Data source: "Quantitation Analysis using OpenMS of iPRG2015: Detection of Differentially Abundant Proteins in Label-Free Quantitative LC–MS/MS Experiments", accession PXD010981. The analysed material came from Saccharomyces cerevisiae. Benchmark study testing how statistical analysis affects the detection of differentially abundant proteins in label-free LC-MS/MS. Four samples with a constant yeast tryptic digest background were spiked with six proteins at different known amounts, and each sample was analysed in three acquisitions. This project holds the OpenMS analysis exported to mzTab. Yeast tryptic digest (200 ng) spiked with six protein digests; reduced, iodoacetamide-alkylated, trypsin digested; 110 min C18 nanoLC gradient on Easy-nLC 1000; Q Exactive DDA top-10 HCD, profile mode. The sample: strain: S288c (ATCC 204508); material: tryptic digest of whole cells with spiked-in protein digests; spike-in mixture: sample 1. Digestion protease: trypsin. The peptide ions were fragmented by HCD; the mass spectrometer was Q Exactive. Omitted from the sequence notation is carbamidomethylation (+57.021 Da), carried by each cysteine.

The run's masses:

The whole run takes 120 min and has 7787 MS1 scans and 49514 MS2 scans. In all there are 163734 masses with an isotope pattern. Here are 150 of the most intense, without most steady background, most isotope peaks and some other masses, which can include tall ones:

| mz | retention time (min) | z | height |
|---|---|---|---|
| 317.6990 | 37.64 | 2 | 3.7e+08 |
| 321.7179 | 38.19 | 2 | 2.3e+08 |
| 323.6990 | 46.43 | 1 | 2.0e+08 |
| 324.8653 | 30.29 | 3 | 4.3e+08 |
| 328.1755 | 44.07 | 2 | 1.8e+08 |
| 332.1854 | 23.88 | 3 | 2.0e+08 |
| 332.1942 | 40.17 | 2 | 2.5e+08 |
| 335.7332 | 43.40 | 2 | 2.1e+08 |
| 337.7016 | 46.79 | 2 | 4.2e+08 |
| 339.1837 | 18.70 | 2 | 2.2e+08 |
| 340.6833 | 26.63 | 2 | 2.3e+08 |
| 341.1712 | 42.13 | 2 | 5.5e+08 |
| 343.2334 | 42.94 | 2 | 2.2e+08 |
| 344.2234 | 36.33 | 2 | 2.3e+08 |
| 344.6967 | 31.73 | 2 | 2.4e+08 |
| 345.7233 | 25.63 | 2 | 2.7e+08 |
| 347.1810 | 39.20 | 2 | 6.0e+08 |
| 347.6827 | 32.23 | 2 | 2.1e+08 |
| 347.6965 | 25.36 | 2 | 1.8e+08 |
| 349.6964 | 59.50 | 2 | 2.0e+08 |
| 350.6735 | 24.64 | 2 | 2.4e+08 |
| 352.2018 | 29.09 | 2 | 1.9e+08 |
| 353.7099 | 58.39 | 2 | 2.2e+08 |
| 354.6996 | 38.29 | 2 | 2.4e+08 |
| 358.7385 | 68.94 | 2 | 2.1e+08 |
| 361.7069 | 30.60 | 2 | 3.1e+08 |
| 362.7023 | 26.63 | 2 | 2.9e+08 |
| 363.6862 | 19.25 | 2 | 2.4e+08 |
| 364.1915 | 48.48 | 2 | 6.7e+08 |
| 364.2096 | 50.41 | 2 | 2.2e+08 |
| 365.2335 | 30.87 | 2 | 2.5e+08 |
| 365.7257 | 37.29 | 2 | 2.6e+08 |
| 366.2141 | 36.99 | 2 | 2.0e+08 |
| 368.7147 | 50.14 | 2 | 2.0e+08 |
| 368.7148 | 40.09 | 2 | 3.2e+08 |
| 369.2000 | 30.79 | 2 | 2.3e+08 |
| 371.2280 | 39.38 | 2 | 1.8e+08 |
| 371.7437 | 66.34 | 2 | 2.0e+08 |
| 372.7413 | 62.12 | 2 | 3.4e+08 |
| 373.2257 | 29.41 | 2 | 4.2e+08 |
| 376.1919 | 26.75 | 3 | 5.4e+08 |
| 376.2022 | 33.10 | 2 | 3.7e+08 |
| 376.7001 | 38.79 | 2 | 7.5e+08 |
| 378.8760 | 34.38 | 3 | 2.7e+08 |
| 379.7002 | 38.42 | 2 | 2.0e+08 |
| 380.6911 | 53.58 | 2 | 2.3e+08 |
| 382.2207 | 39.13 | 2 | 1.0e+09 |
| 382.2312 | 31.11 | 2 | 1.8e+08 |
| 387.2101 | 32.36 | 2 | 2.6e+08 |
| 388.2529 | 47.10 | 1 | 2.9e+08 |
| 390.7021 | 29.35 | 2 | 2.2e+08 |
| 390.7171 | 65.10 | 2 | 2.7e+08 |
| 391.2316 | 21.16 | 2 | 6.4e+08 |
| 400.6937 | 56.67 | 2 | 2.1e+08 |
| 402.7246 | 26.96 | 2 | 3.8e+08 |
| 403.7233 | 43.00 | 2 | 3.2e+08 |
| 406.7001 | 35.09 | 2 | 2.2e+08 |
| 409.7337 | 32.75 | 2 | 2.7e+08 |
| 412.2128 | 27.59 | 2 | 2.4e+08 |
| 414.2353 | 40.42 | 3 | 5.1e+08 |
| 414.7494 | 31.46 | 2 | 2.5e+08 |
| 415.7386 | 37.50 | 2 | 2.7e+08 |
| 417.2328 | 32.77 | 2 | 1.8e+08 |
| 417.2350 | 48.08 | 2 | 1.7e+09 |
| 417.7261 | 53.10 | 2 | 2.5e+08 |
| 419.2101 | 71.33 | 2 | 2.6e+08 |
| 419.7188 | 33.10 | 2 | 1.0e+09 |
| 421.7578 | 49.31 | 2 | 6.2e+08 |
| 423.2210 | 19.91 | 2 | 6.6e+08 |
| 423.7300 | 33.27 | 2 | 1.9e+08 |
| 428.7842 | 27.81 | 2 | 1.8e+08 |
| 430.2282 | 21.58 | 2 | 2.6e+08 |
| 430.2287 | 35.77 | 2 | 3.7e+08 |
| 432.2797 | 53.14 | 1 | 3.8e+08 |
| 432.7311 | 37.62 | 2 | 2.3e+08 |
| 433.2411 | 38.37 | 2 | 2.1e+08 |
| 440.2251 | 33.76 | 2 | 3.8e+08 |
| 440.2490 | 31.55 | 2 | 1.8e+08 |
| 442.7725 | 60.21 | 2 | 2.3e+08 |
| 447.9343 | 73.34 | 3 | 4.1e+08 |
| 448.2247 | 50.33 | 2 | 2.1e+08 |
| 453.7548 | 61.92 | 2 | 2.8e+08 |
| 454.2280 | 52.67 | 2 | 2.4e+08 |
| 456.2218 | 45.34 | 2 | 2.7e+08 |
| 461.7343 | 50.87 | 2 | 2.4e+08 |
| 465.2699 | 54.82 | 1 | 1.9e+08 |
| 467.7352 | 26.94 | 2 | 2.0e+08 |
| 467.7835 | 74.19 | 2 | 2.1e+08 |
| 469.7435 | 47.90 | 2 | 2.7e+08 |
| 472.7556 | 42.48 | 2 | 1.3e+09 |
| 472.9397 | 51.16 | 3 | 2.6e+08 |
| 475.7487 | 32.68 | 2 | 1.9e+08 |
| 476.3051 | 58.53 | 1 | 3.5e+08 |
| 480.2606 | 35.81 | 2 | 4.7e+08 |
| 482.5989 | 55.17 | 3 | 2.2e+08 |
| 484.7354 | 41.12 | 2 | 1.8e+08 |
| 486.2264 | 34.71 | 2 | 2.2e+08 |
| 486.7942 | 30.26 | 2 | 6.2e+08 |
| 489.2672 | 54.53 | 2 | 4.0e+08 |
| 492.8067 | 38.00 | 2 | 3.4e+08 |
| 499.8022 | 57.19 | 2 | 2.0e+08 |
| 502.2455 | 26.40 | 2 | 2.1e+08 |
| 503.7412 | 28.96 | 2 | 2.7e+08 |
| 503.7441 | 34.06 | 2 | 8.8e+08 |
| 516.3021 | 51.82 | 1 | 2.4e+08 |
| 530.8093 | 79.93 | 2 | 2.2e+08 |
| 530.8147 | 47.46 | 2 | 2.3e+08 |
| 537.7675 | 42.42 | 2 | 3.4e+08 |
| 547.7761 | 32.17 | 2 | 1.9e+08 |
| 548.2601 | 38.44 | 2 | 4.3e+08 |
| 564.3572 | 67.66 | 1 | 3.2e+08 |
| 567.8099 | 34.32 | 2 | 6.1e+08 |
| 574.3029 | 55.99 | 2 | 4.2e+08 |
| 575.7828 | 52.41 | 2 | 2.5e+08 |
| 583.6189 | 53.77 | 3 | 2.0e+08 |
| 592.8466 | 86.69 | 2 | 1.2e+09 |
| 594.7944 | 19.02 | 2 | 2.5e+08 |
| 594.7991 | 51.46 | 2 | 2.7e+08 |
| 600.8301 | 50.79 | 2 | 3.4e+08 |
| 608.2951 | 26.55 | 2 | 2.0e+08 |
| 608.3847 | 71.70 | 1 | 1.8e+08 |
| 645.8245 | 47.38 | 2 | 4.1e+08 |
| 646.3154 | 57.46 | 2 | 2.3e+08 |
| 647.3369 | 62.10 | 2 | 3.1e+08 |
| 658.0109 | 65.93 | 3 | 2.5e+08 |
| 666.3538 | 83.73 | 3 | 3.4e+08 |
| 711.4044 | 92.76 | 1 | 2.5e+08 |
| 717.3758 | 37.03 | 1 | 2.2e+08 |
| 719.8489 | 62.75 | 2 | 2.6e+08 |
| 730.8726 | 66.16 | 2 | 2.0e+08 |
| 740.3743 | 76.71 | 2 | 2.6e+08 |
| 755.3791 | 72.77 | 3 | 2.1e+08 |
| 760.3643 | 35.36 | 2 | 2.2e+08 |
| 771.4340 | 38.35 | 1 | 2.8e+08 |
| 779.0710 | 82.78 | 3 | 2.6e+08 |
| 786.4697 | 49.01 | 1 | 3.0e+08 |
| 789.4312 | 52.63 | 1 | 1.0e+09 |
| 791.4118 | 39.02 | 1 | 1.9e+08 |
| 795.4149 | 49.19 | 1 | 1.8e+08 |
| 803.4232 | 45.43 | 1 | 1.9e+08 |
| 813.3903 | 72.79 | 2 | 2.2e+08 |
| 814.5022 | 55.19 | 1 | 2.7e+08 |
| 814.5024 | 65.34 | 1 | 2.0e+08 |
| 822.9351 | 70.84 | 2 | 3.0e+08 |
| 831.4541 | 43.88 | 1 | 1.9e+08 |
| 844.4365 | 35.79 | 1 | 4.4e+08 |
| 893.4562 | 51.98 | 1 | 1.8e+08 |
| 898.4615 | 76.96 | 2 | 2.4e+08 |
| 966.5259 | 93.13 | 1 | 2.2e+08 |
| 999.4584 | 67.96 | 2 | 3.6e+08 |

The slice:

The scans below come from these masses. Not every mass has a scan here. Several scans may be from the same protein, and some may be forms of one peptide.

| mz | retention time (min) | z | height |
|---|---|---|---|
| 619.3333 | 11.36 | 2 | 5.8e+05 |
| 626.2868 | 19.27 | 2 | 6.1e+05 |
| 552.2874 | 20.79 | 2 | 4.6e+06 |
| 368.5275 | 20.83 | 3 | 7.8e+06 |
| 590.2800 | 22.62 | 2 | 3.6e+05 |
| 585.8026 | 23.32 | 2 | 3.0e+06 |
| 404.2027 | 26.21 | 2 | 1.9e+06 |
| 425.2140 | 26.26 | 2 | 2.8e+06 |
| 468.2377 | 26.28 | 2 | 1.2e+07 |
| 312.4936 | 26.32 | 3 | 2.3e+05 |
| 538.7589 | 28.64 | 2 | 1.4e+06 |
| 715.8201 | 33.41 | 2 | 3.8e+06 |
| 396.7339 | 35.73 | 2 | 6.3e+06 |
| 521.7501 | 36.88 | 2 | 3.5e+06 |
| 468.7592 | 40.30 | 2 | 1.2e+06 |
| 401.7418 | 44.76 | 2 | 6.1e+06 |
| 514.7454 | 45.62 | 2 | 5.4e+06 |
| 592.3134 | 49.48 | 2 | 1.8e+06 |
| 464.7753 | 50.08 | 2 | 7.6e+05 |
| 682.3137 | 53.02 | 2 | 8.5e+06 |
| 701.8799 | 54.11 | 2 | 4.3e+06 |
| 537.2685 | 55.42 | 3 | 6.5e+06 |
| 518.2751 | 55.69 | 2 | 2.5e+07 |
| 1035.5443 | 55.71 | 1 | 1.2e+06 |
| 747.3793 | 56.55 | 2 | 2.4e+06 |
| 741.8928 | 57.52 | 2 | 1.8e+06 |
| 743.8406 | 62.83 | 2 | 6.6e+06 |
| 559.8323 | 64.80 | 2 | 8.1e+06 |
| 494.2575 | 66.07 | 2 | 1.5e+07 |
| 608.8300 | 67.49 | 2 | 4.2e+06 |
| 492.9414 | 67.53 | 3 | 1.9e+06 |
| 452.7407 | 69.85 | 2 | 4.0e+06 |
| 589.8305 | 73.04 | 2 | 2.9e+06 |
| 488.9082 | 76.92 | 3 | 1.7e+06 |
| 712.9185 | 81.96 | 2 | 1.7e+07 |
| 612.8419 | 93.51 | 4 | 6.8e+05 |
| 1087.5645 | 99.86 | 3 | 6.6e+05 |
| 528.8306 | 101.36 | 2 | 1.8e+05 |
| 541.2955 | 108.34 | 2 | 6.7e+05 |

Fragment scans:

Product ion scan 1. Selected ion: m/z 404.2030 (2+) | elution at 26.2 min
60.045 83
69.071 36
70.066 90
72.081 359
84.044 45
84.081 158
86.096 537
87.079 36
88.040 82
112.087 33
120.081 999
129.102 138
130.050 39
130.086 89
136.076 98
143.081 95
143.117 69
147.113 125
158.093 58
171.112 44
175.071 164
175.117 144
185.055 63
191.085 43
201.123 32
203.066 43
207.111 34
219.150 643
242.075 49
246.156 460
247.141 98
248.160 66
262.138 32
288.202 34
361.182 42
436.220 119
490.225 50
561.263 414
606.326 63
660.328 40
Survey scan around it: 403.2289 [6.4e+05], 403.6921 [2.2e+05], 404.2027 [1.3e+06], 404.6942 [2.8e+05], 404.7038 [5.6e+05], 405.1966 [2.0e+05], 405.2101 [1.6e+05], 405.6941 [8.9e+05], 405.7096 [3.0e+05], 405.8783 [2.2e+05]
Labelled peaks:
mz,ion
175.117,y1 +R
246.156,y2 +A
361.182,y3 +D
490.225,y4 +E
561.263,y5 +A
660.328,y6 +V
247.141,b2 +FV
158.093,y1-NH3
219.150,a2
143.117,internal-VA-CO
171.112,internal-VA
72.081,immonium V
84.044,immonium E-H2O
88.040,immonium D
112.087,immonium R-NH3
120.081,immonium F
Ranking:
  FVAEDAR [99%]
Source protein: Protein EFR3 (EFR3, Q03653)

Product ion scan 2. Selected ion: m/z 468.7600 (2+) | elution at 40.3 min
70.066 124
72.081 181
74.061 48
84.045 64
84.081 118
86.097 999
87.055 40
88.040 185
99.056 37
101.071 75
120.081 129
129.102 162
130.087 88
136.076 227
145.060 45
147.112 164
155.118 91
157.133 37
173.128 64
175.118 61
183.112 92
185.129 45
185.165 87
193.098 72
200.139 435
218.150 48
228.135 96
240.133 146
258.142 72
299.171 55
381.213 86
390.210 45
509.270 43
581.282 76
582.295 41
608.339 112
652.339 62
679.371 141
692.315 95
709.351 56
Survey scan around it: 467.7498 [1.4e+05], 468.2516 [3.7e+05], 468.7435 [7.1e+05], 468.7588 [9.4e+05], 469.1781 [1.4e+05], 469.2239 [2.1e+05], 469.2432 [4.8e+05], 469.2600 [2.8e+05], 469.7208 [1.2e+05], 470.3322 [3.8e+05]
Labelled peaks:
mz,ion
147.112,y1 +K
218.150,y2 +A
381.213,y3 +Y
509.270,y4 +Q
608.339,y5 +V
679.371,y6 +A
145.060,b2 +GS
258.142,b3 +L
129.102,y1-H2O
130.087,y1-NH3
200.139,y2-H2O
240.133,b3-H2O
157.133,internal-LA-CO
185.129,internal-LA
228.135,internal-VQ
299.171,internal-AVQ
72.081,immonium V
84.045,immonium Q-NH3
84.081,immonium K-NH3
86.097,immonium L/I
101.071,immonium Q
136.076,immonium Y
Ranking:
  GSLAVQYAK [99%]
Source protein: Alcohol dehydrogenase 1 (ADH1, P00330) (or a close relative)

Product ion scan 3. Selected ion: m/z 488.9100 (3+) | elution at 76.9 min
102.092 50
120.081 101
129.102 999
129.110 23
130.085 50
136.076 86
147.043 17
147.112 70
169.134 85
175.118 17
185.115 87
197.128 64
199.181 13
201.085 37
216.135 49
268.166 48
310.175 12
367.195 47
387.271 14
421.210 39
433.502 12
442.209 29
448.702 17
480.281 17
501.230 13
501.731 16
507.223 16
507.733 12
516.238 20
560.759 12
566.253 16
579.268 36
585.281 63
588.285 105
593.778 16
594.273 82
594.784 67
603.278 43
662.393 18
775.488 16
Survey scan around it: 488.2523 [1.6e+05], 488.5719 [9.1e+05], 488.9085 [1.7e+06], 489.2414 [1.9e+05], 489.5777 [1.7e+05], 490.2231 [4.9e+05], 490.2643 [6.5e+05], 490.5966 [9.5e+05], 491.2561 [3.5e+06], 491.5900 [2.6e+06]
Labelled peaks: no ion series assigned
Ranking: no peptide assigned

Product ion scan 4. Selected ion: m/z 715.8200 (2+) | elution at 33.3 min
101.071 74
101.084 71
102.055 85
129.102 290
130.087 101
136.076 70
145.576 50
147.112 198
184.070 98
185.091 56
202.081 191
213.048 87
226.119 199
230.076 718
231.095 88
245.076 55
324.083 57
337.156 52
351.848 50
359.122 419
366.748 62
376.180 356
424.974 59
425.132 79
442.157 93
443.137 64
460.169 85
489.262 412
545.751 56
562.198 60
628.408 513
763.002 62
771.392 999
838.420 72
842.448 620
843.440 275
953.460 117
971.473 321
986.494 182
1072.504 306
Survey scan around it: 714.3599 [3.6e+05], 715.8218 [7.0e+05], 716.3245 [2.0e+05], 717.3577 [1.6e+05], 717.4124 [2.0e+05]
Labelled peaks:
mz,ion
147.112,y1 +K
376.180,y4 +GGD
489.262,y5 +L
771.392,y8 +GPQ
842.448,y9 +A
971.473,y10 +E
1072.504,y11 +T
230.076,b2 +ND
359.122,b3 +E
460.169,b4 +T
129.102,y1-H2O
130.087,y1-NH3
953.460,y10-H2O
213.048,b2-NH3
442.157,b4-H2O
443.137,b4-NH3
202.081,a2
226.119,internal-PQ
231.095,internal-ET
245.076,internal-DE
101.071,immonium Q
102.055,immonium E
Ranking:
  NDETEAGPQLGGDK [99%]
Source protein: Mitochondrial intermembrane space import and assembly protein 40 (MIA40, P36046)

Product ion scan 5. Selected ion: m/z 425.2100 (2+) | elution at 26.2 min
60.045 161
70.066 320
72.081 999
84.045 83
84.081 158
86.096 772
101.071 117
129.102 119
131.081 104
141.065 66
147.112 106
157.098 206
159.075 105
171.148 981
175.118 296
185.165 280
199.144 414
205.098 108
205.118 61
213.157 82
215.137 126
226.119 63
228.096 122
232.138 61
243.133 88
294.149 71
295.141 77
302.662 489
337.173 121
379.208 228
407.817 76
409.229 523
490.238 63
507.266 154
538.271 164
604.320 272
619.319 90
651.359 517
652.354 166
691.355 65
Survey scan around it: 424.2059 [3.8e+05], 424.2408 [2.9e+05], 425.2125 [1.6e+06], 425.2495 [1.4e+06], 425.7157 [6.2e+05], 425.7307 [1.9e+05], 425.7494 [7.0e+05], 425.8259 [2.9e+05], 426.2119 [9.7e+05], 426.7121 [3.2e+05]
Labelled peaks:
mz,ion
175.118,y1 +R
232.138,y2 +G
379.208,y3 +F
507.266,y4 +Q
604.320,y5 +P
302.662,y5++
691.355,y6 +S
159.075,b2 +AS
490.238,y4-NH3
294.149,y5-NH3++
337.173,y6-H2O++
141.065,b2-H2O
228.096,b3-H2O
131.081,a2
60.045,immonium S
70.066,immonium P
84.045,immonium Q-NH3
101.071,immonium Q
Ranking:
  ASSPQFGR [99%]
Source protein: Mitochondrial intermembrane space import and assembly protein 40 (MIA40, P36046)

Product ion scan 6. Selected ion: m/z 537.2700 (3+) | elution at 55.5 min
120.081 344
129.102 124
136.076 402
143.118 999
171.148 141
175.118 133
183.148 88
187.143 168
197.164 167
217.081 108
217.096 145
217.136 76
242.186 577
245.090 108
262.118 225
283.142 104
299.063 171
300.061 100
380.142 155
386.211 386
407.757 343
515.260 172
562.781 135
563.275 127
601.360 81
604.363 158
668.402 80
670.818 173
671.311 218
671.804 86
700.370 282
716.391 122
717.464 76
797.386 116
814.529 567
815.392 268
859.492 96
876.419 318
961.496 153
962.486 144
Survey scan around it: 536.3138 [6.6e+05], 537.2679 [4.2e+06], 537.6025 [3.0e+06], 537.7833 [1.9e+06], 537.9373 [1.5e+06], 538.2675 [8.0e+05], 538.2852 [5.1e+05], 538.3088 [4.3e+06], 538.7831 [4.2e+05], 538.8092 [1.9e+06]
Labelled peaks:
mz,ion
175.118,y1 +R
187.143,a2
120.081,immonium F
Ranking:
  ITRFCIEDSIEAR [40%]
Source protein: DNA repair protein RAD16 (RAD16, P31244), if the peptide is right

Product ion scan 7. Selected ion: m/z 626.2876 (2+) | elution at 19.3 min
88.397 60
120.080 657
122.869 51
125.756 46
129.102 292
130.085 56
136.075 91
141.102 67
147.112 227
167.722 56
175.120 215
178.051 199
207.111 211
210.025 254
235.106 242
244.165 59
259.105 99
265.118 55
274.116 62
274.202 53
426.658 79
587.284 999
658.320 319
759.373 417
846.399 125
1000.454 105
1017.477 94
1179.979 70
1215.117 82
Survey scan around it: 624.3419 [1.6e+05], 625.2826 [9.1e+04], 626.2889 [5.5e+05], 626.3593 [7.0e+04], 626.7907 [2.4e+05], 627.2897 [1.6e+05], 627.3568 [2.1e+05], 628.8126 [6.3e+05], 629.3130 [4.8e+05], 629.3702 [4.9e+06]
Labelled peaks:
mz,ion
175.120,y1 +R
587.284,y5
658.320,y6 +A
759.373,y7 +T
846.399,y8 +S
235.106,b2 +FS
274.116,b3-H2O
207.111,a2
120.080,immonium F
Ranking:
  FSGNSTAPNNSR [99%]
Source protein: Serine/threonine-protein kinase BUR1 (SGV1, P23293)

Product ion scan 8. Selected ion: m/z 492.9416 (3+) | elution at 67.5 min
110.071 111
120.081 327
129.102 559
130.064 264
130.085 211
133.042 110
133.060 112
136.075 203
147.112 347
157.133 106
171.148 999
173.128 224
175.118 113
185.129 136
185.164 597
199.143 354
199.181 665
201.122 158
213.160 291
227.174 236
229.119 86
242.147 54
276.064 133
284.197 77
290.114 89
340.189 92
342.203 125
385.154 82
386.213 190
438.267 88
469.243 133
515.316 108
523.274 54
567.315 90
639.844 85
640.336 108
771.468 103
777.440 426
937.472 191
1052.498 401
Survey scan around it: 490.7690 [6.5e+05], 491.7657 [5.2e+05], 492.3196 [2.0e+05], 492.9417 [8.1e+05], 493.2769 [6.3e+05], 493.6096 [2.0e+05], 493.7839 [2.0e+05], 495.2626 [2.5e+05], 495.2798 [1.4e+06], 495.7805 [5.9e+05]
Labelled peaks:
mz,ion
147.112,y1 +K
438.267,y3 +YK
567.315,y4 +E
777.440,y6 +PL
937.472,y7 +C
469.243,y7++
1052.498,y8 +D
639.844,y10++ +LL
199.143,b2 +VV
129.102,y1-H2O
130.085,y1-NH3
171.148,a2
342.203,internal-LLD
133.042,immonium C(cam)
136.075,immonium Y
Ranking:
  VVLLDCPLEYKK [99%]
Source protein: T-complex protein 1 subunit gamma (CCT3, P39077)

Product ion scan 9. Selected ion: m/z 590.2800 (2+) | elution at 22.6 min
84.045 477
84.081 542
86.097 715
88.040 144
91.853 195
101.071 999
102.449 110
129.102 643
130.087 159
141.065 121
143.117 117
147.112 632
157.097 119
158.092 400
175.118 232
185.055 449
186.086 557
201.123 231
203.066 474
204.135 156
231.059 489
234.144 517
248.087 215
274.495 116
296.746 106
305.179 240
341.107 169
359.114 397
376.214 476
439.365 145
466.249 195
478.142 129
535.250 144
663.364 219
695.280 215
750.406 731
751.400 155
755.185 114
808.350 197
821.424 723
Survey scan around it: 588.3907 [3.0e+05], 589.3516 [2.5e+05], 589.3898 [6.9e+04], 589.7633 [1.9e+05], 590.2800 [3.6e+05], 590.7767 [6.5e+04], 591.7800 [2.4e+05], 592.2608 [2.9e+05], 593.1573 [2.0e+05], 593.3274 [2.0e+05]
Labelled peaks:
mz,ion
147.112,y1 +K
234.144,y2 +S
305.179,y3 +A
376.214,y4 +A
663.364,y7 +SSI
750.406,y8 +S
821.424,y9 +A
231.059,b2 +DD
359.114,b3 +Q
129.102,y1-H2O
130.087,y1-NH3
466.249,y10-H2O++
341.107,b3-H2O
88.040,a1
203.066,a2
201.123,internal-SI
84.045,immonium Q-NH3
84.081,immonium K-NH3
86.097,immonium L/I
101.071,immonium Q
Ranking:
  DDQASSSIAASK [90%]
Source protein: Nucleoporin NUP100/NSP100 (NUP100, Q02629)

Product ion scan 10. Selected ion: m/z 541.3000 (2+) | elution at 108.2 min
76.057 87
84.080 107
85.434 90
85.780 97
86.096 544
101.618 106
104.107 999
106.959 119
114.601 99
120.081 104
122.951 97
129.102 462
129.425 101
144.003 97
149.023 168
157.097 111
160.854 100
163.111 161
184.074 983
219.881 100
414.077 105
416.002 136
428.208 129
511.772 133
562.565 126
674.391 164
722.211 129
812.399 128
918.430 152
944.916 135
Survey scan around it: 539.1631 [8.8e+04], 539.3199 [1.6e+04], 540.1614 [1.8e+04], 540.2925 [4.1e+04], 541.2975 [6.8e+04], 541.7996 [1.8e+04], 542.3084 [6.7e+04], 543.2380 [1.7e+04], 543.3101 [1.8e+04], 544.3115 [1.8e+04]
Labelled peaks: no ion series assigned
Ranking: no peptide assigned

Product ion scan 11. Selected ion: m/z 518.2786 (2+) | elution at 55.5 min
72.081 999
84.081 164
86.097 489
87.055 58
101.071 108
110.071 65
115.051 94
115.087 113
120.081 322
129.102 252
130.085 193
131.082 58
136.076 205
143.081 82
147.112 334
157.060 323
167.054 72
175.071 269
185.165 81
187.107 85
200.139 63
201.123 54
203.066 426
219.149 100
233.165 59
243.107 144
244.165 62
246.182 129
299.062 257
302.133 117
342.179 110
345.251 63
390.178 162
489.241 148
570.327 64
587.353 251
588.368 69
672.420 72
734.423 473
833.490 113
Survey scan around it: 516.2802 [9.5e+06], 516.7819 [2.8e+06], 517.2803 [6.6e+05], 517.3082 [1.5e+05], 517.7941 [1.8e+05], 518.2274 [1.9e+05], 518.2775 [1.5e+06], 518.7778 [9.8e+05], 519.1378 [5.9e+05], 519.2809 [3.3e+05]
Labelled peaks:
mz,ion
147.112,y1 +K
246.182,y2 +V
345.251,y3 +V
587.353,y5 +NQ
734.423,y6 +F
833.490,y7 +V
203.066,b2 +SD
302.133,b3 +V
129.102,y1-H2O
130.085,y1-NH3
570.327,y5-NH3
175.071,a2
243.107,internal-NQ
342.179,internal-NQV
390.178,internal-FNQ
72.081,immonium V
84.081,immonium K-NH3
87.055,immonium N
101.071,immonium Q
120.081,immonium F
Ranking:
  SDVFNQVVK [99%]
Source protein: Alcohol dehydrogenase 1 (ADH1, P00330) (or a close relative)

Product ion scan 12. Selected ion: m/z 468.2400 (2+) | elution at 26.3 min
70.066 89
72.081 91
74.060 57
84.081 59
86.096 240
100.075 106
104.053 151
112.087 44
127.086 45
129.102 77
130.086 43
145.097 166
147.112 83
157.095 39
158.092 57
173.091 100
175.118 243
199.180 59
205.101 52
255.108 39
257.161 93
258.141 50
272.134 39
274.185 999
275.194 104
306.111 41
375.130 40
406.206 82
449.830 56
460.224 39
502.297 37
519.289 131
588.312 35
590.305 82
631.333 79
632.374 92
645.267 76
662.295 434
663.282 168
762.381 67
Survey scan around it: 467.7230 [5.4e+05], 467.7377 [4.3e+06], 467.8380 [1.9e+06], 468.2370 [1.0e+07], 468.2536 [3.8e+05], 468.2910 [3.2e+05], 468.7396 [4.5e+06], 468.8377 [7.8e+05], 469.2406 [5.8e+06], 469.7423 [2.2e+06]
Labelled peaks:
mz,ion
175.118,y1 +R
274.185,y2 +V
272.134,b2 +RD
662.295,b6
158.092,y1-NH3
257.161,y2-NH3
255.108,b2-NH3
645.267,b6-NH3
72.081,immonium V
112.087,immonium R-NH3
Ranking:
  RDFAGDVR [90%]
Source protein: Endoplasmic reticulum vesicle protein 25 (ERV25, P54837)

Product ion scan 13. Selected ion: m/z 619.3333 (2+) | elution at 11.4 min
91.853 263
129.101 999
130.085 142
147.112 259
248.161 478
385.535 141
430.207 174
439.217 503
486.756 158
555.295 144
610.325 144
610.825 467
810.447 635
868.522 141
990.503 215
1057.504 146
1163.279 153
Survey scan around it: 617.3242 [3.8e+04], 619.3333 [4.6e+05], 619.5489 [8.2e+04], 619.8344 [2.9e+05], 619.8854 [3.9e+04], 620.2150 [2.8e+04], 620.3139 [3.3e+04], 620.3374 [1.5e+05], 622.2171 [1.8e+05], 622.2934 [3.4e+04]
Labelled peaks:
mz,ion
147.112,y1 +K
248.161,y2 +T
810.447,y7
555.295,y10++ +ANN
439.217,b8++
990.503,b9 +I
129.101,y1-H2O
130.085,y1-NH3
430.207,b8-H2O++
486.756,b9-H2O++
610.325,parent-H2O++
610.825,parent-NH3++
Ranking:
  KANNPQHSITK [99%]
Source protein: NADPH dehydrogenase 2 (OYE2, Q03558)

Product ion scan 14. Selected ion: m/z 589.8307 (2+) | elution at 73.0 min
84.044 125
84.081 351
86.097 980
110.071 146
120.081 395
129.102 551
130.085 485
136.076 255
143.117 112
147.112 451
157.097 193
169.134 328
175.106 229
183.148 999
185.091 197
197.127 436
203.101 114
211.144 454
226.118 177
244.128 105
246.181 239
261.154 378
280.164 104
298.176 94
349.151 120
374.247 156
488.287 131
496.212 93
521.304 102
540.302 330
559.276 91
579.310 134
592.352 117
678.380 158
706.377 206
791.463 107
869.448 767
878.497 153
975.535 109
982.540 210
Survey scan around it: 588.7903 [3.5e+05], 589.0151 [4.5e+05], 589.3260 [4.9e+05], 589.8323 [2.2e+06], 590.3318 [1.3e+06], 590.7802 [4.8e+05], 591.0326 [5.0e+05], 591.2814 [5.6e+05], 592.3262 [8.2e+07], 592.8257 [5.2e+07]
Labelled peaks:
mz,ion
147.112,y1 +K
261.154,y2 +N
374.247,y3 +I
521.304,y4 +F
592.352,y5 +A
706.377,y6 +N
869.448,y7 +Y
982.540,y8 +I
540.302,y9++ +P
197.127,b2 +VP
129.102,y1-H2O
130.085,y1-NH3
244.128,y2-NH3
169.134,a2
183.148,internal-PI-CO
211.144,internal-PI
349.151,internal-YNA
84.081,immonium K-NH3
86.097,immonium L/I
120.081,immonium F
136.076,immonium Y
Ranking:
  VPIYNAFINK [99%]
Source protein: U3 small nucleolar RNA-associated protein 5 (UTP5, Q04177)

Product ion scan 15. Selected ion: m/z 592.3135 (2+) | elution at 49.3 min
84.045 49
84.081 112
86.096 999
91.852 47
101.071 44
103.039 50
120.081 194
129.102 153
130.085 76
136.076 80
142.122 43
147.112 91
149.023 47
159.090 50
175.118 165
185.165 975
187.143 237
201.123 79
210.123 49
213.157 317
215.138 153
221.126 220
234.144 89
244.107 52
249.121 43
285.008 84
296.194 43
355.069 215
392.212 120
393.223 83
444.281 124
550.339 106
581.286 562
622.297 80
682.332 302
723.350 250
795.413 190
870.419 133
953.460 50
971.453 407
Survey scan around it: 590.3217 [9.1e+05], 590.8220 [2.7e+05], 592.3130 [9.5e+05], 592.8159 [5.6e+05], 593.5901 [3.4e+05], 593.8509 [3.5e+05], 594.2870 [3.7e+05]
Labelled peaks:
mz,ion
147.112,y1 +K
234.144,y2 +S
392.212,y4 +SA
622.297,y6 +TE
723.350,y7 +T
870.419,y8 +F
971.453,y9 +T
213.157,b2 +LV
129.102,y1-H2O
130.085,y1-NH3
953.460,y9-H2O
296.194,b3-H2O
185.165,a2
201.123,internal-VT
221.126,internal-TF-CO
249.121,internal-TF
84.045,immonium E-H2O
84.081,immonium K-NH3
86.096,immonium L/I
120.081,immonium F
Ranking:
  LVTFTTESASK [99%]
Source protein: Nucleoporin NUP100/NSP100 (NUP100, Q02629)

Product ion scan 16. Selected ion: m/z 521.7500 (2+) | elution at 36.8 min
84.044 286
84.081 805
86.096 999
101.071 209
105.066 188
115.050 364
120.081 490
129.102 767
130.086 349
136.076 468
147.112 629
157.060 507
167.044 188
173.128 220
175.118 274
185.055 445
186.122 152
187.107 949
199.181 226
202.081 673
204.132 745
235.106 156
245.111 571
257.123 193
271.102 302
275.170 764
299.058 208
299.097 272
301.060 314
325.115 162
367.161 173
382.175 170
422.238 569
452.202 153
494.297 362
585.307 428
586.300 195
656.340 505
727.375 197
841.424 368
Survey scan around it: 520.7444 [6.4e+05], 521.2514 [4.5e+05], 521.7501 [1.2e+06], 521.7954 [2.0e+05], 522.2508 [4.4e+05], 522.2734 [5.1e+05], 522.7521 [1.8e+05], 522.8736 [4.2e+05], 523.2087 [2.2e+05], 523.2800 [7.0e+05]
Labelled peaks:
mz,ion
147.112,y1 +K
204.132,y2 +G
275.170,y3 +A
422.238,y4 +F
585.307,y5 +Y
656.340,y6 +A
727.375,y7 +A
841.424,y9 +GG
202.081,b2 +SN
129.102,y1-H2O
130.086,y1-NH3
186.122,y2-H2O
187.107,y2-NH3
185.055,b2-NH3
299.097,b4-NH3
115.050,internal-GG
235.106,internal-AY
257.123,internal-GGAA
382.175,internal-AYF
84.081,immonium K-NH3
120.081,immonium F
136.076,immonium Y
Ranking:
  SNGGAAYFAGK [99%]
Source protein: Fructose-bisphosphate aldolase (FBA1, P14540)

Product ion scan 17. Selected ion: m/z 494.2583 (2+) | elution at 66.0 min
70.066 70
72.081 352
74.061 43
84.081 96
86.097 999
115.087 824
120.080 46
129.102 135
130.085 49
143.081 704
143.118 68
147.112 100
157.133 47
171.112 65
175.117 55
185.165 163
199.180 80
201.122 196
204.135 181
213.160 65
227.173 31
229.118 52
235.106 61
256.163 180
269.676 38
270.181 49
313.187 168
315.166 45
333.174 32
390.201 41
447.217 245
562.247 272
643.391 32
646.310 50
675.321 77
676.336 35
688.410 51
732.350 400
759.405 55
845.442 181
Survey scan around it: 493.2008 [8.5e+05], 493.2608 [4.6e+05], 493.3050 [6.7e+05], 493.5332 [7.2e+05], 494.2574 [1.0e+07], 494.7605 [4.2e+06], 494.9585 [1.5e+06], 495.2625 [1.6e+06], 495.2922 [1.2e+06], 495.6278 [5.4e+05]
Labelled peaks:
mz,ion
175.117,y1 +R
646.310,y5
759.405,y6 +L
229.118,b2 +DI
201.122,a2
86.097,immonium L/I
Ranking:
  DILNEIDR [90%]
Source protein: T-complex protein 1 subunit gamma (CCT3, P39077)

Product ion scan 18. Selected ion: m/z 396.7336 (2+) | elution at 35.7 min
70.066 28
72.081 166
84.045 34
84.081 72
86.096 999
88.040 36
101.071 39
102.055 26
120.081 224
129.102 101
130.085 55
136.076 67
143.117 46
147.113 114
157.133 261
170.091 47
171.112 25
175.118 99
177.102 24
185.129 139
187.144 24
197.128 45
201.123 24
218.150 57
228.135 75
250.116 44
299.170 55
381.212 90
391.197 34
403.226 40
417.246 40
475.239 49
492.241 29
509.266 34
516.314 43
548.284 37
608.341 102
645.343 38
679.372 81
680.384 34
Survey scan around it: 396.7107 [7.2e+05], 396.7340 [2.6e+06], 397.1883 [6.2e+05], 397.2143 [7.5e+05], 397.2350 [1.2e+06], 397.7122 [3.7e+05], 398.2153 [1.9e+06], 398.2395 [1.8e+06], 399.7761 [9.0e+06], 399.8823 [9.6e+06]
Relative to scan 2, this peptide measures about 144.05 Da lighter. Recurring here: scan 2's y1, y2, y3, y4, y5 and y6.
Labelled peaks:
mz,ion
147.113,y1 +K
218.150,y2 +A
381.212,y3 +Y
509.266,y4 +Q
608.341,y5 +V
679.372,y6 +A
185.129,b2 +LA
129.102,y1-H2O
130.085,y1-NH3
201.123,y2-NH3
492.241,y4-NH3
157.133,a2
143.117,internal-AV-CO
171.112,internal-AV
228.135,internal-VQ
299.170,internal-AVQ
391.197,internal-VQY
72.081,immonium V
84.045,immonium Q-NH3
84.081,immonium K-NH3
86.096,immonium L/I
101.071,immonium Q
136.076,immonium Y
Ranking:
  LAVQYAK [99%]
Source protein: Alcohol dehydrogenase 1 (ADH1, P00330) (or a close relative)

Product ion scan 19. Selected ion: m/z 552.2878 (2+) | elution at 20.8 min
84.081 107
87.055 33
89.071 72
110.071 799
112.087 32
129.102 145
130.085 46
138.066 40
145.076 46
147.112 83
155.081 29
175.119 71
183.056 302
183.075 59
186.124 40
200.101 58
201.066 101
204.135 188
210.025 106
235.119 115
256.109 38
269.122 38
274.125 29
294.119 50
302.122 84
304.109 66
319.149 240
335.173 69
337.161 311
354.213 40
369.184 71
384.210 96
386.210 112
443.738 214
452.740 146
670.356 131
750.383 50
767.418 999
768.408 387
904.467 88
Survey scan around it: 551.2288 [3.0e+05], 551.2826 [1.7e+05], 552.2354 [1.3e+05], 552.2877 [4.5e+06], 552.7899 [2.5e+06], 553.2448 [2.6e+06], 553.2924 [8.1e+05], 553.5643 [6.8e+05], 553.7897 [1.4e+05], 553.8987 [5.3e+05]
Labelled peaks:
mz,ion
175.119,y1 +R
386.210,y3 +PN
670.356,y6 +GNI
767.418,y7 +P
384.210,y7++
904.467,y8 +H
452.740,y8++
200.101,b2 +AQ
337.161,b3 +H
369.184,y3-NH3
750.383,y7-NH3
183.075,b2-NH3
319.149,b3-H2O
155.081,internal-PG
235.119,internal-HP
269.122,internal-PGN
87.055,immonium N
110.071,immonium H
112.087,immonium R-NH3
Ranking:
  AQHPGNIPNR [99%]
Source protein: NADPH dehydrogenase 2 (OYE2, Q03558)

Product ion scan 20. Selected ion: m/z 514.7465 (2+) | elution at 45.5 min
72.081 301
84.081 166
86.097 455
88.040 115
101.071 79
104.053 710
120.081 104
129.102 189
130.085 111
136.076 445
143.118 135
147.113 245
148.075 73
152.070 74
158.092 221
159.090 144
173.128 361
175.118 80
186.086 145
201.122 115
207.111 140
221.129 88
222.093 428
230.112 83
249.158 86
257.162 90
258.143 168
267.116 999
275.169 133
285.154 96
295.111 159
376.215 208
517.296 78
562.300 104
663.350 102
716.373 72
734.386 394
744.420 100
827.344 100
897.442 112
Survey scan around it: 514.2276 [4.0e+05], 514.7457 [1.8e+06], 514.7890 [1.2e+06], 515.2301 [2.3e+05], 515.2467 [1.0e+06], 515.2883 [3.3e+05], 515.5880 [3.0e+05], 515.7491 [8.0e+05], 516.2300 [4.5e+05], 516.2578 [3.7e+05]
Labelled peaks:
mz,ion
147.113,y1 +K
275.169,y2 +Q
376.215,y3 +T
562.300,y4 +W
663.350,y5 +T
734.386,y6 +A
897.442,y7 +Y
295.111,b2 +MY
129.102,y1-H2O
130.085,y1-NH3
257.162,y2-H2O
258.143,y2-NH3
716.373,y6-H2O
267.116,a2
230.112,internal-TQ
84.081,immonium K-NH3
101.071,immonium Q
104.053,immonium M
136.076,immonium Y
159.090,immonium W
Ranking:
  MYATWTQK [99%]
Source protein: Methylenetetrahydrofolate dehydrogenase [NAD(+)] (MTD1, Q02046)

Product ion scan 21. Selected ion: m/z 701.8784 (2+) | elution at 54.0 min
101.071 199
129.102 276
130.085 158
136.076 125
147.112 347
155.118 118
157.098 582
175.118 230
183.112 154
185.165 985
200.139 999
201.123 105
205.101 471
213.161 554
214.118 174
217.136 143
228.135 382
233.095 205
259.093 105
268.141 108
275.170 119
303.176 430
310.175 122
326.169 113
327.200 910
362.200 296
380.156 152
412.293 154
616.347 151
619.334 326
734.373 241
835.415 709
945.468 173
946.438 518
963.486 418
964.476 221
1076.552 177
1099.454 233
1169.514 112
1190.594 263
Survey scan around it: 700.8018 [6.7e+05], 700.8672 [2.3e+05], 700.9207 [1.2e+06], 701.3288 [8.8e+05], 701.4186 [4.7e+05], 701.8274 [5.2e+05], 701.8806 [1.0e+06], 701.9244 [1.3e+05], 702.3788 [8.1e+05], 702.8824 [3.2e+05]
Labelled peaks:
mz,ion
147.112,y1 +K
275.170,y3 +GA
362.200,y4 +S
619.334,y7 +GSI
310.175,y7++
734.373,y8 +D
835.415,y9 +T
963.486,y10 +Q
1076.552,y11 +I
1190.594,y12 +N
213.161,b2 +LV
327.200,b3 +N
129.102,y1-H2O
130.085,y1-NH3
200.139,y2-H2O
201.123,y2-NH3
945.468,y10-H2O
946.438,y10-NH3
185.165,a2
214.118,internal-VN
228.135,internal-NI
101.071,immonium Q
Ranking:
  LVNIQTDGSISGAK [99%]
Source protein: Barrierpepsin (BAR1, P12630)

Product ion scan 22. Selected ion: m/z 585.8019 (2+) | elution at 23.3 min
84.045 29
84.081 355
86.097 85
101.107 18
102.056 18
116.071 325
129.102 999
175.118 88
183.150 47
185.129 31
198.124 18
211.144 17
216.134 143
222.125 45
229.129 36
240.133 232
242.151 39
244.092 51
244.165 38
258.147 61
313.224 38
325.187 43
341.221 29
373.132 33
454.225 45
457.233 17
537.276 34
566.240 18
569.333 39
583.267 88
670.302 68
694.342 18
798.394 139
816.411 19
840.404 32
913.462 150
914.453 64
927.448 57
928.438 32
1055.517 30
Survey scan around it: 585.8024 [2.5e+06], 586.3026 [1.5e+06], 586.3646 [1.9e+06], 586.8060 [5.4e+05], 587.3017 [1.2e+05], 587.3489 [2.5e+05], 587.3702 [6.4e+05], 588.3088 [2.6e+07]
Labelled peaks:
mz,ion
116.071,y1 +P
244.165,y2 +K
816.411,y7
913.462,y8 +P
457.233,y8++
258.147,b2 +KE
840.404,b7
927.448,b8 +S
1055.517,b9 +K
798.394,y7-H2O
240.133,b2-H2O
694.342,b6-NH3
101.107,a1
325.187,internal-PLN
373.132,internal-NEE
670.302,internal-PLNEES
84.045,immonium E-H2O
84.081,immonium K-NH3
86.097,immonium L/I
102.056,immonium E
Ranking:
  KEPLNEESKP [99%]
Source protein: Mitochondrial intermembrane space import and assembly protein 40 (MIA40, P36046)

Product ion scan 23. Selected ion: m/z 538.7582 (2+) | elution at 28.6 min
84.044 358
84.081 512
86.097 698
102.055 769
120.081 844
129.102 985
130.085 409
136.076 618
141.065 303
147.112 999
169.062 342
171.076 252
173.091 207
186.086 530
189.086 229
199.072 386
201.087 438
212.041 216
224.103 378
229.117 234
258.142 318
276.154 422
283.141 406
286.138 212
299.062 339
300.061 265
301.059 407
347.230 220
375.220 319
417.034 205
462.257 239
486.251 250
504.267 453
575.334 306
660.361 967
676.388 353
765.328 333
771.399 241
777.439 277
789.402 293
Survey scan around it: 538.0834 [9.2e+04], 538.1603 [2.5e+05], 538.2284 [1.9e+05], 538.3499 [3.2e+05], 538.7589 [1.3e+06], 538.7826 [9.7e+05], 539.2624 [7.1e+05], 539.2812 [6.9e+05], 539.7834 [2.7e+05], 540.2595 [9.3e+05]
Labelled peaks:
mz,ion
147.112,y1 +K
276.154,y2 +E
375.220,y3 +V
504.267,y4 +E
660.361,y6 +GV
789.402,y7 +E
129.102,y1-H2O
130.085,y1-NH3
258.142,y2-H2O
486.251,y4-H2O
771.399,y7-H2O
199.072,b2-H2O
102.055,a1
189.086,a2
286.138,internal-EGV
84.044,immonium E-H2O
84.081,immonium K-NH3
Ranking:
  ESAEGVEVEK [99%]
Source protein: Uncharacterized protein YFR016C (YFR016C, P43597)
Further peaks fit a co-eluting peptide: ANNTTIDTVK (2+), giving b2 186.086, y3 347.230, y4 462.257, y6 676.388, y7 777.439

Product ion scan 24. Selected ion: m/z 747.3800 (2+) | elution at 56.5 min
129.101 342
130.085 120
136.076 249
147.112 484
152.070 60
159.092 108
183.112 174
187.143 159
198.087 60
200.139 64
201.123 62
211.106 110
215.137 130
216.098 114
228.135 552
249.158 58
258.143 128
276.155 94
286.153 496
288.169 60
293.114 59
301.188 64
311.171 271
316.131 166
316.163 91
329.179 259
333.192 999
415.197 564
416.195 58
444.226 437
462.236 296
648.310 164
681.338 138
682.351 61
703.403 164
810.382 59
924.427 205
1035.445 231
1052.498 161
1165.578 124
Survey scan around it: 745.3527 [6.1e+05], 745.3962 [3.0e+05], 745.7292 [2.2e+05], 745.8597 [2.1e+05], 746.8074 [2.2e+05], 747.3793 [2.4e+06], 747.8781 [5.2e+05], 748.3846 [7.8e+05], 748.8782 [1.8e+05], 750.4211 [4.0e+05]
Labelled peaks:
mz,ion
147.112,y1 +K
276.155,y2 +E
681.338,y5 +YEI
810.382,y6 +E
924.427,y7 +N
1052.498,y8 +Q
1165.578,y9 +L
228.135,b2 +LN
329.179,b3 +T
129.101,y1-H2O
130.085,y1-NH3
258.143,y2-H2O
1035.445,y8-NH3
211.106,b2-NH3
311.171,b3-H2O
200.139,a2
301.188,a3
187.143,internal-TL-CO
198.087,internal-NT-H2O
215.137,internal-TL
216.098,internal-NT
293.114,internal-EY
136.076,immonium Y
Ranking:
  LNTLQNEYEIEK [90%]
Source protein: Spindle assembly checkpoint component MAD1 (MAD1, P40957)

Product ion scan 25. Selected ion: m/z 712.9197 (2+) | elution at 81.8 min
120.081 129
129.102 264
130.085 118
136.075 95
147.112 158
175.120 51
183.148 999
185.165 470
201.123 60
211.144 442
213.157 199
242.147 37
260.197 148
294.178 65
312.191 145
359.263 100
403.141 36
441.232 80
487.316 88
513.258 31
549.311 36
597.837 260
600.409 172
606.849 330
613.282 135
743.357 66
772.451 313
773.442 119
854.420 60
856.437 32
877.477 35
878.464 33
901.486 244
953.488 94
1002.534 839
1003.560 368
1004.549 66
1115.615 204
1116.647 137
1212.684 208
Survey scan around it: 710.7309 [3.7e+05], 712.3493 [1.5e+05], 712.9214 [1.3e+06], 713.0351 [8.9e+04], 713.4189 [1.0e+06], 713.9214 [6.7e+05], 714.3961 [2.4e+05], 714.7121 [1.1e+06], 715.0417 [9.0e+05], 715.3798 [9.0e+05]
Labelled peaks:
mz,ion
147.112,y1 +K
260.197,y2 +L
359.263,y3 +V
487.316,y4 +Q
600.409,y5 +I
772.451,y7 +GD
901.486,y8 +E
1002.534,y9 +T
1115.615,y10 +L
1212.684,y11 +P
606.849,y11++
213.157,b2 +IV
129.102,y1-H2O
130.085,y1-NH3
549.311,y10-H2O++
597.837,y11-H2O++
185.165,a2
183.148,internal-PL-CO
211.144,internal-PL
242.147,internal-IQ
294.178,internal-PLT-H2O
312.191,internal-PLT
403.141,internal-TEGD
441.232,internal-PLTE
613.282,internal-PLTEGD
Ranking:
  IVPLTEGDIQVLK [99%]
Source protein: 26S proteasome regulatory subunit 7 homolog (RPT1, P33299)

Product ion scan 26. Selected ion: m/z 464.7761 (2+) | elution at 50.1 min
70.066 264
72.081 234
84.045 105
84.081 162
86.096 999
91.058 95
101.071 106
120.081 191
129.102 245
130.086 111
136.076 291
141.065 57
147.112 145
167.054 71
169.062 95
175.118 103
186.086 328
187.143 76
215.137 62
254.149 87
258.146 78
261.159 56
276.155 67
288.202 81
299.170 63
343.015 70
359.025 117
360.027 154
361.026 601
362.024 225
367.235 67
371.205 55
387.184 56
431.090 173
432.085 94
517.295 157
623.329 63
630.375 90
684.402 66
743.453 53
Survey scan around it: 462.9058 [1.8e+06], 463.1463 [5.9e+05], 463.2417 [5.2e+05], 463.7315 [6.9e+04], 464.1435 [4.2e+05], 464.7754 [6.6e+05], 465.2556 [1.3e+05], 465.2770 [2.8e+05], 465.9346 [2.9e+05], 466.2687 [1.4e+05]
Labelled peaks:
mz,ion
147.112,y1 +K
276.155,y2 +E
517.295,y4 +LQ
630.375,y5 +L
743.453,y6 +L
186.086,b2 +AN
299.170,b3 +L
129.102,y1-H2O
130.086,y1-NH3
258.146,y2-H2O
387.184,y3-NH3
169.062,b2-NH3
84.045,immonium E-H2O
84.081,immonium K-NH3
86.096,immonium L/I
101.071,immonium Q
Ranking:
  ANLLLQEK [99%]
Source protein: Transcriptional activator HAA1 (HAA1, Q12753)

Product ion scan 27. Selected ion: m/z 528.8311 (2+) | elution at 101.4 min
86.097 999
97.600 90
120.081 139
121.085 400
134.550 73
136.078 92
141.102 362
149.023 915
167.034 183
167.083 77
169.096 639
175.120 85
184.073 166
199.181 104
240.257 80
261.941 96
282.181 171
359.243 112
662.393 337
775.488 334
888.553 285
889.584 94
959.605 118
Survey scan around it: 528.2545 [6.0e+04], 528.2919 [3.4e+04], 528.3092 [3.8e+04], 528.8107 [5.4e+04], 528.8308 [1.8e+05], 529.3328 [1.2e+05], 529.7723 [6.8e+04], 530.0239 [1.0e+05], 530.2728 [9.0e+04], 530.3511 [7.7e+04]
Labelled peaks:
mz,ion
175.120,y1 +R
662.393,y5
775.488,y6 +L
888.553,y7 +L
959.605,y8 +A
169.096,b2 +PA
282.181,b3 +L
141.102,a2
86.097,immonium L/I
120.081,immonium F
Ranking:
  PALLFNLIR [99%]
Source protein: ATP-dependent RNA helicase DRS1 (DRS1, P32892)

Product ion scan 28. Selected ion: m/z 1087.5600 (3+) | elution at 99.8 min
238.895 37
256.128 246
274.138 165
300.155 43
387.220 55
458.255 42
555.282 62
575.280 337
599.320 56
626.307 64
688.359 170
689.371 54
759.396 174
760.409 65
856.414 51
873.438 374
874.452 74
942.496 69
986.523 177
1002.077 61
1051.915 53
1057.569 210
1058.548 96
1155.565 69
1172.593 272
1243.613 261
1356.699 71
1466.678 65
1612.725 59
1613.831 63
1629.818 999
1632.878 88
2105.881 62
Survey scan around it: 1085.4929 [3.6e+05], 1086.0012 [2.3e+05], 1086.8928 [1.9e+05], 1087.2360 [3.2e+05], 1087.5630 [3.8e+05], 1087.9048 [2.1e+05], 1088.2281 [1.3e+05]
Labelled peaks: no ion series assigned
Ranking: no reliable match

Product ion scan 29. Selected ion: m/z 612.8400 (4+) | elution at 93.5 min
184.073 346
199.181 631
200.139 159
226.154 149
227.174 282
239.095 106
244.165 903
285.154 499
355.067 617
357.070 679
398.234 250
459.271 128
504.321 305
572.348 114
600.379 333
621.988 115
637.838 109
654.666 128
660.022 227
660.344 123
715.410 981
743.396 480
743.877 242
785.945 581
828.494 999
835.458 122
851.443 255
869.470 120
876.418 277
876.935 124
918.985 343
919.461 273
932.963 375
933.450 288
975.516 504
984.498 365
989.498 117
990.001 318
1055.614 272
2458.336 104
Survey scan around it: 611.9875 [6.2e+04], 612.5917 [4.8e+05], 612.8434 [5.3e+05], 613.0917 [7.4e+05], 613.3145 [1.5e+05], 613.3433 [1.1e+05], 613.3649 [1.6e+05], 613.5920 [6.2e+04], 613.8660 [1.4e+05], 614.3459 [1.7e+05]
Labelled peaks: no ion series assigned
Ranking: not identified

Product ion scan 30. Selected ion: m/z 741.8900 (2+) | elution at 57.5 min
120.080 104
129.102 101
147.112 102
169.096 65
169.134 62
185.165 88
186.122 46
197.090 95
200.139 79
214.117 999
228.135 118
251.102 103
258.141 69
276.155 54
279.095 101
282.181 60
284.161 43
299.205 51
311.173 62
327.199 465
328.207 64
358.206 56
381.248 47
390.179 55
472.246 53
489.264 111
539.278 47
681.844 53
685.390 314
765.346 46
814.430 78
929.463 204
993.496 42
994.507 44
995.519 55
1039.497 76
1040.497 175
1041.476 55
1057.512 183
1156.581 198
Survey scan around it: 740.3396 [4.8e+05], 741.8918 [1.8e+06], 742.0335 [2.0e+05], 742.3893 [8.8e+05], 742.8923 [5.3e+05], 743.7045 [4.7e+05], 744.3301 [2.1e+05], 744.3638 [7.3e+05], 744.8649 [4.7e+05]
Labelled peaks:
mz,ion
147.112,y1 +K
276.155,y2 +E
489.264,y4 +NV
685.390,y6 +PV
814.430,y7 +E
929.463,y8 +D
1057.512,y9 +Q
1156.581,y10 +V
214.117,b2 +VN
327.199,b3 +I
994.507,b9
129.102,y1-H2O
258.141,y2-H2O
472.246,y4-NH3
1039.497,y9-H2O
1040.497,y9-NH3
197.090,b2-NH3
186.122,a2
299.205,a3
200.139,internal-NI-CO
228.135,internal-NI
311.173,internal-PVN
539.278,internal-PVNVE
995.519,b9 isotope
Ranking:
  VNIVQDEPVNVEK [99%]
Source protein: Uncharacterized protein YFR016C (YFR016C, P43597)

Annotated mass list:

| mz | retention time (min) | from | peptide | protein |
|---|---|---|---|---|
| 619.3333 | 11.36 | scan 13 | KANNPQHSITK | OYE2 |
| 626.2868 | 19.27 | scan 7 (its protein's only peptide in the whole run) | FSGNSTAPNNSR | SGV1 (rests on one peptide) |
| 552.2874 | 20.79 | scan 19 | AQHPGNIPNR | OYE2 |
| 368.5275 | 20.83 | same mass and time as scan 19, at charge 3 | AQHPGNIPNR | OYE2 |
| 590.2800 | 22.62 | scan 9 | DDQASSSIAASK | NUP100 |
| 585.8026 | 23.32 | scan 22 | KEPLNEESKP | MIA40 |
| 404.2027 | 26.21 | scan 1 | FVAEDAR | EFR3 |
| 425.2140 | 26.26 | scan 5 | ASSPQFGR | MIA40 |
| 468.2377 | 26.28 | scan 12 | RDFAGDVR | ERV25 |
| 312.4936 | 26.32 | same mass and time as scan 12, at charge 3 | RDFAGDVR | ERV25 |
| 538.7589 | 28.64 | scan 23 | ESAEGVEVEK | YFR016C |
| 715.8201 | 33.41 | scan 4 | NDETEAGPQLGGDK | MIA40 |
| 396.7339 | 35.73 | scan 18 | LAVQYAK | ADH1 (or a close relative) |
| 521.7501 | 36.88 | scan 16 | SNGGAAYFAGK | FBA1 |
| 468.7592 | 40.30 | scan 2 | GSLAVQYAK | ADH1 (or a close relative) |
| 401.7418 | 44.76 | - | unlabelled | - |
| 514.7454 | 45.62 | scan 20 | MYATWTQK | MTD1 |
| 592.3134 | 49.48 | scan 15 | LVTFTTESASK | NUP100 |
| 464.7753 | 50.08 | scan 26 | ANLLLQEK | HAA1 |
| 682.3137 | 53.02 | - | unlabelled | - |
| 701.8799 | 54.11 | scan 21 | LVNIQTDGSISGAK | BAR1 |
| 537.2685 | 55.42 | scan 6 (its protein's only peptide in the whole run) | ITRFCIEDSIEAR (only a guess) | RAD16, if the peptide is right (rests on one peptide) |
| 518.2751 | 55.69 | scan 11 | SDVFNQVVK | ADH1 (or a close relative) |
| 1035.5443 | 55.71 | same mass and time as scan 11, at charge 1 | SDVFNQVVK | ADH1 (or a close relative) |
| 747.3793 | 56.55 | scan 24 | LNTLQNEYEIEK | MAD1 |
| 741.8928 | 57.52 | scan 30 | VNIVQDEPVNVEK | YFR016C |
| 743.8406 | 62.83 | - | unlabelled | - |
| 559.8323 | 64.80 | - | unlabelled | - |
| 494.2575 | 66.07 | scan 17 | DILNEIDR | CCT3 |
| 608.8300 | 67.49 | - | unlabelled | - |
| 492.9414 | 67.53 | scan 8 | VVLLDCPLEYKK | CCT3 |
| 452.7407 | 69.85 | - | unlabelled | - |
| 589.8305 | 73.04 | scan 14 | VPIYNAFINK | UTP5 |
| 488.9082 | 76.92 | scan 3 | unlabelled | - |
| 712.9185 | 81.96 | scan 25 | IVPLTEGDIQVLK | RPT1 |
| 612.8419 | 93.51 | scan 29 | unlabelled | - |
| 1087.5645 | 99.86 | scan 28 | unlabelled | - |
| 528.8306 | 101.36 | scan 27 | PALLFNLIR | DRS1 |
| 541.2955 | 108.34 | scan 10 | unlabelled | - |

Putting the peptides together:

- Scans 2, 11 and 18: 3 peptides of Alcohol dehydrogenase 1 (ADH1, P00330). These scans cover residues 184-192 and 279-287 of its 348 residues. Each could also come from a close relative.
- Scans 4, 5 and 22: 3 peptides of Mitochondrial intermembrane space import and assembly protein 40 (MIA40, P36046). These scans cover residues 33-40, 116-129 and 394-403 of its 403 residues.
- Scans 8 and 17: 2 peptides of T-complex protein 1 subunit gamma (CCT3, P39077). These scans cover residues 243-254 and 387-394 of its 534 residues.
- Scans 9 and 15: 2 peptides of Nucleoporin NUP100/NSP100 (NUP100, Q02629). These scans cover residues 734-756 of its 959 residues.
- Scans 13 and 19: 2 peptides of NADPH dehydrogenase 2 (OYE2, Q03558). These scans cover residues 42-51 and 154-164 of its 400 residues.
- Scans 23 and 30: 2 peptides of Uncharacterized protein YFR016C (YFR016C, P43597). These scans cover residues 239-251 and 658-667 of its 1233 residues.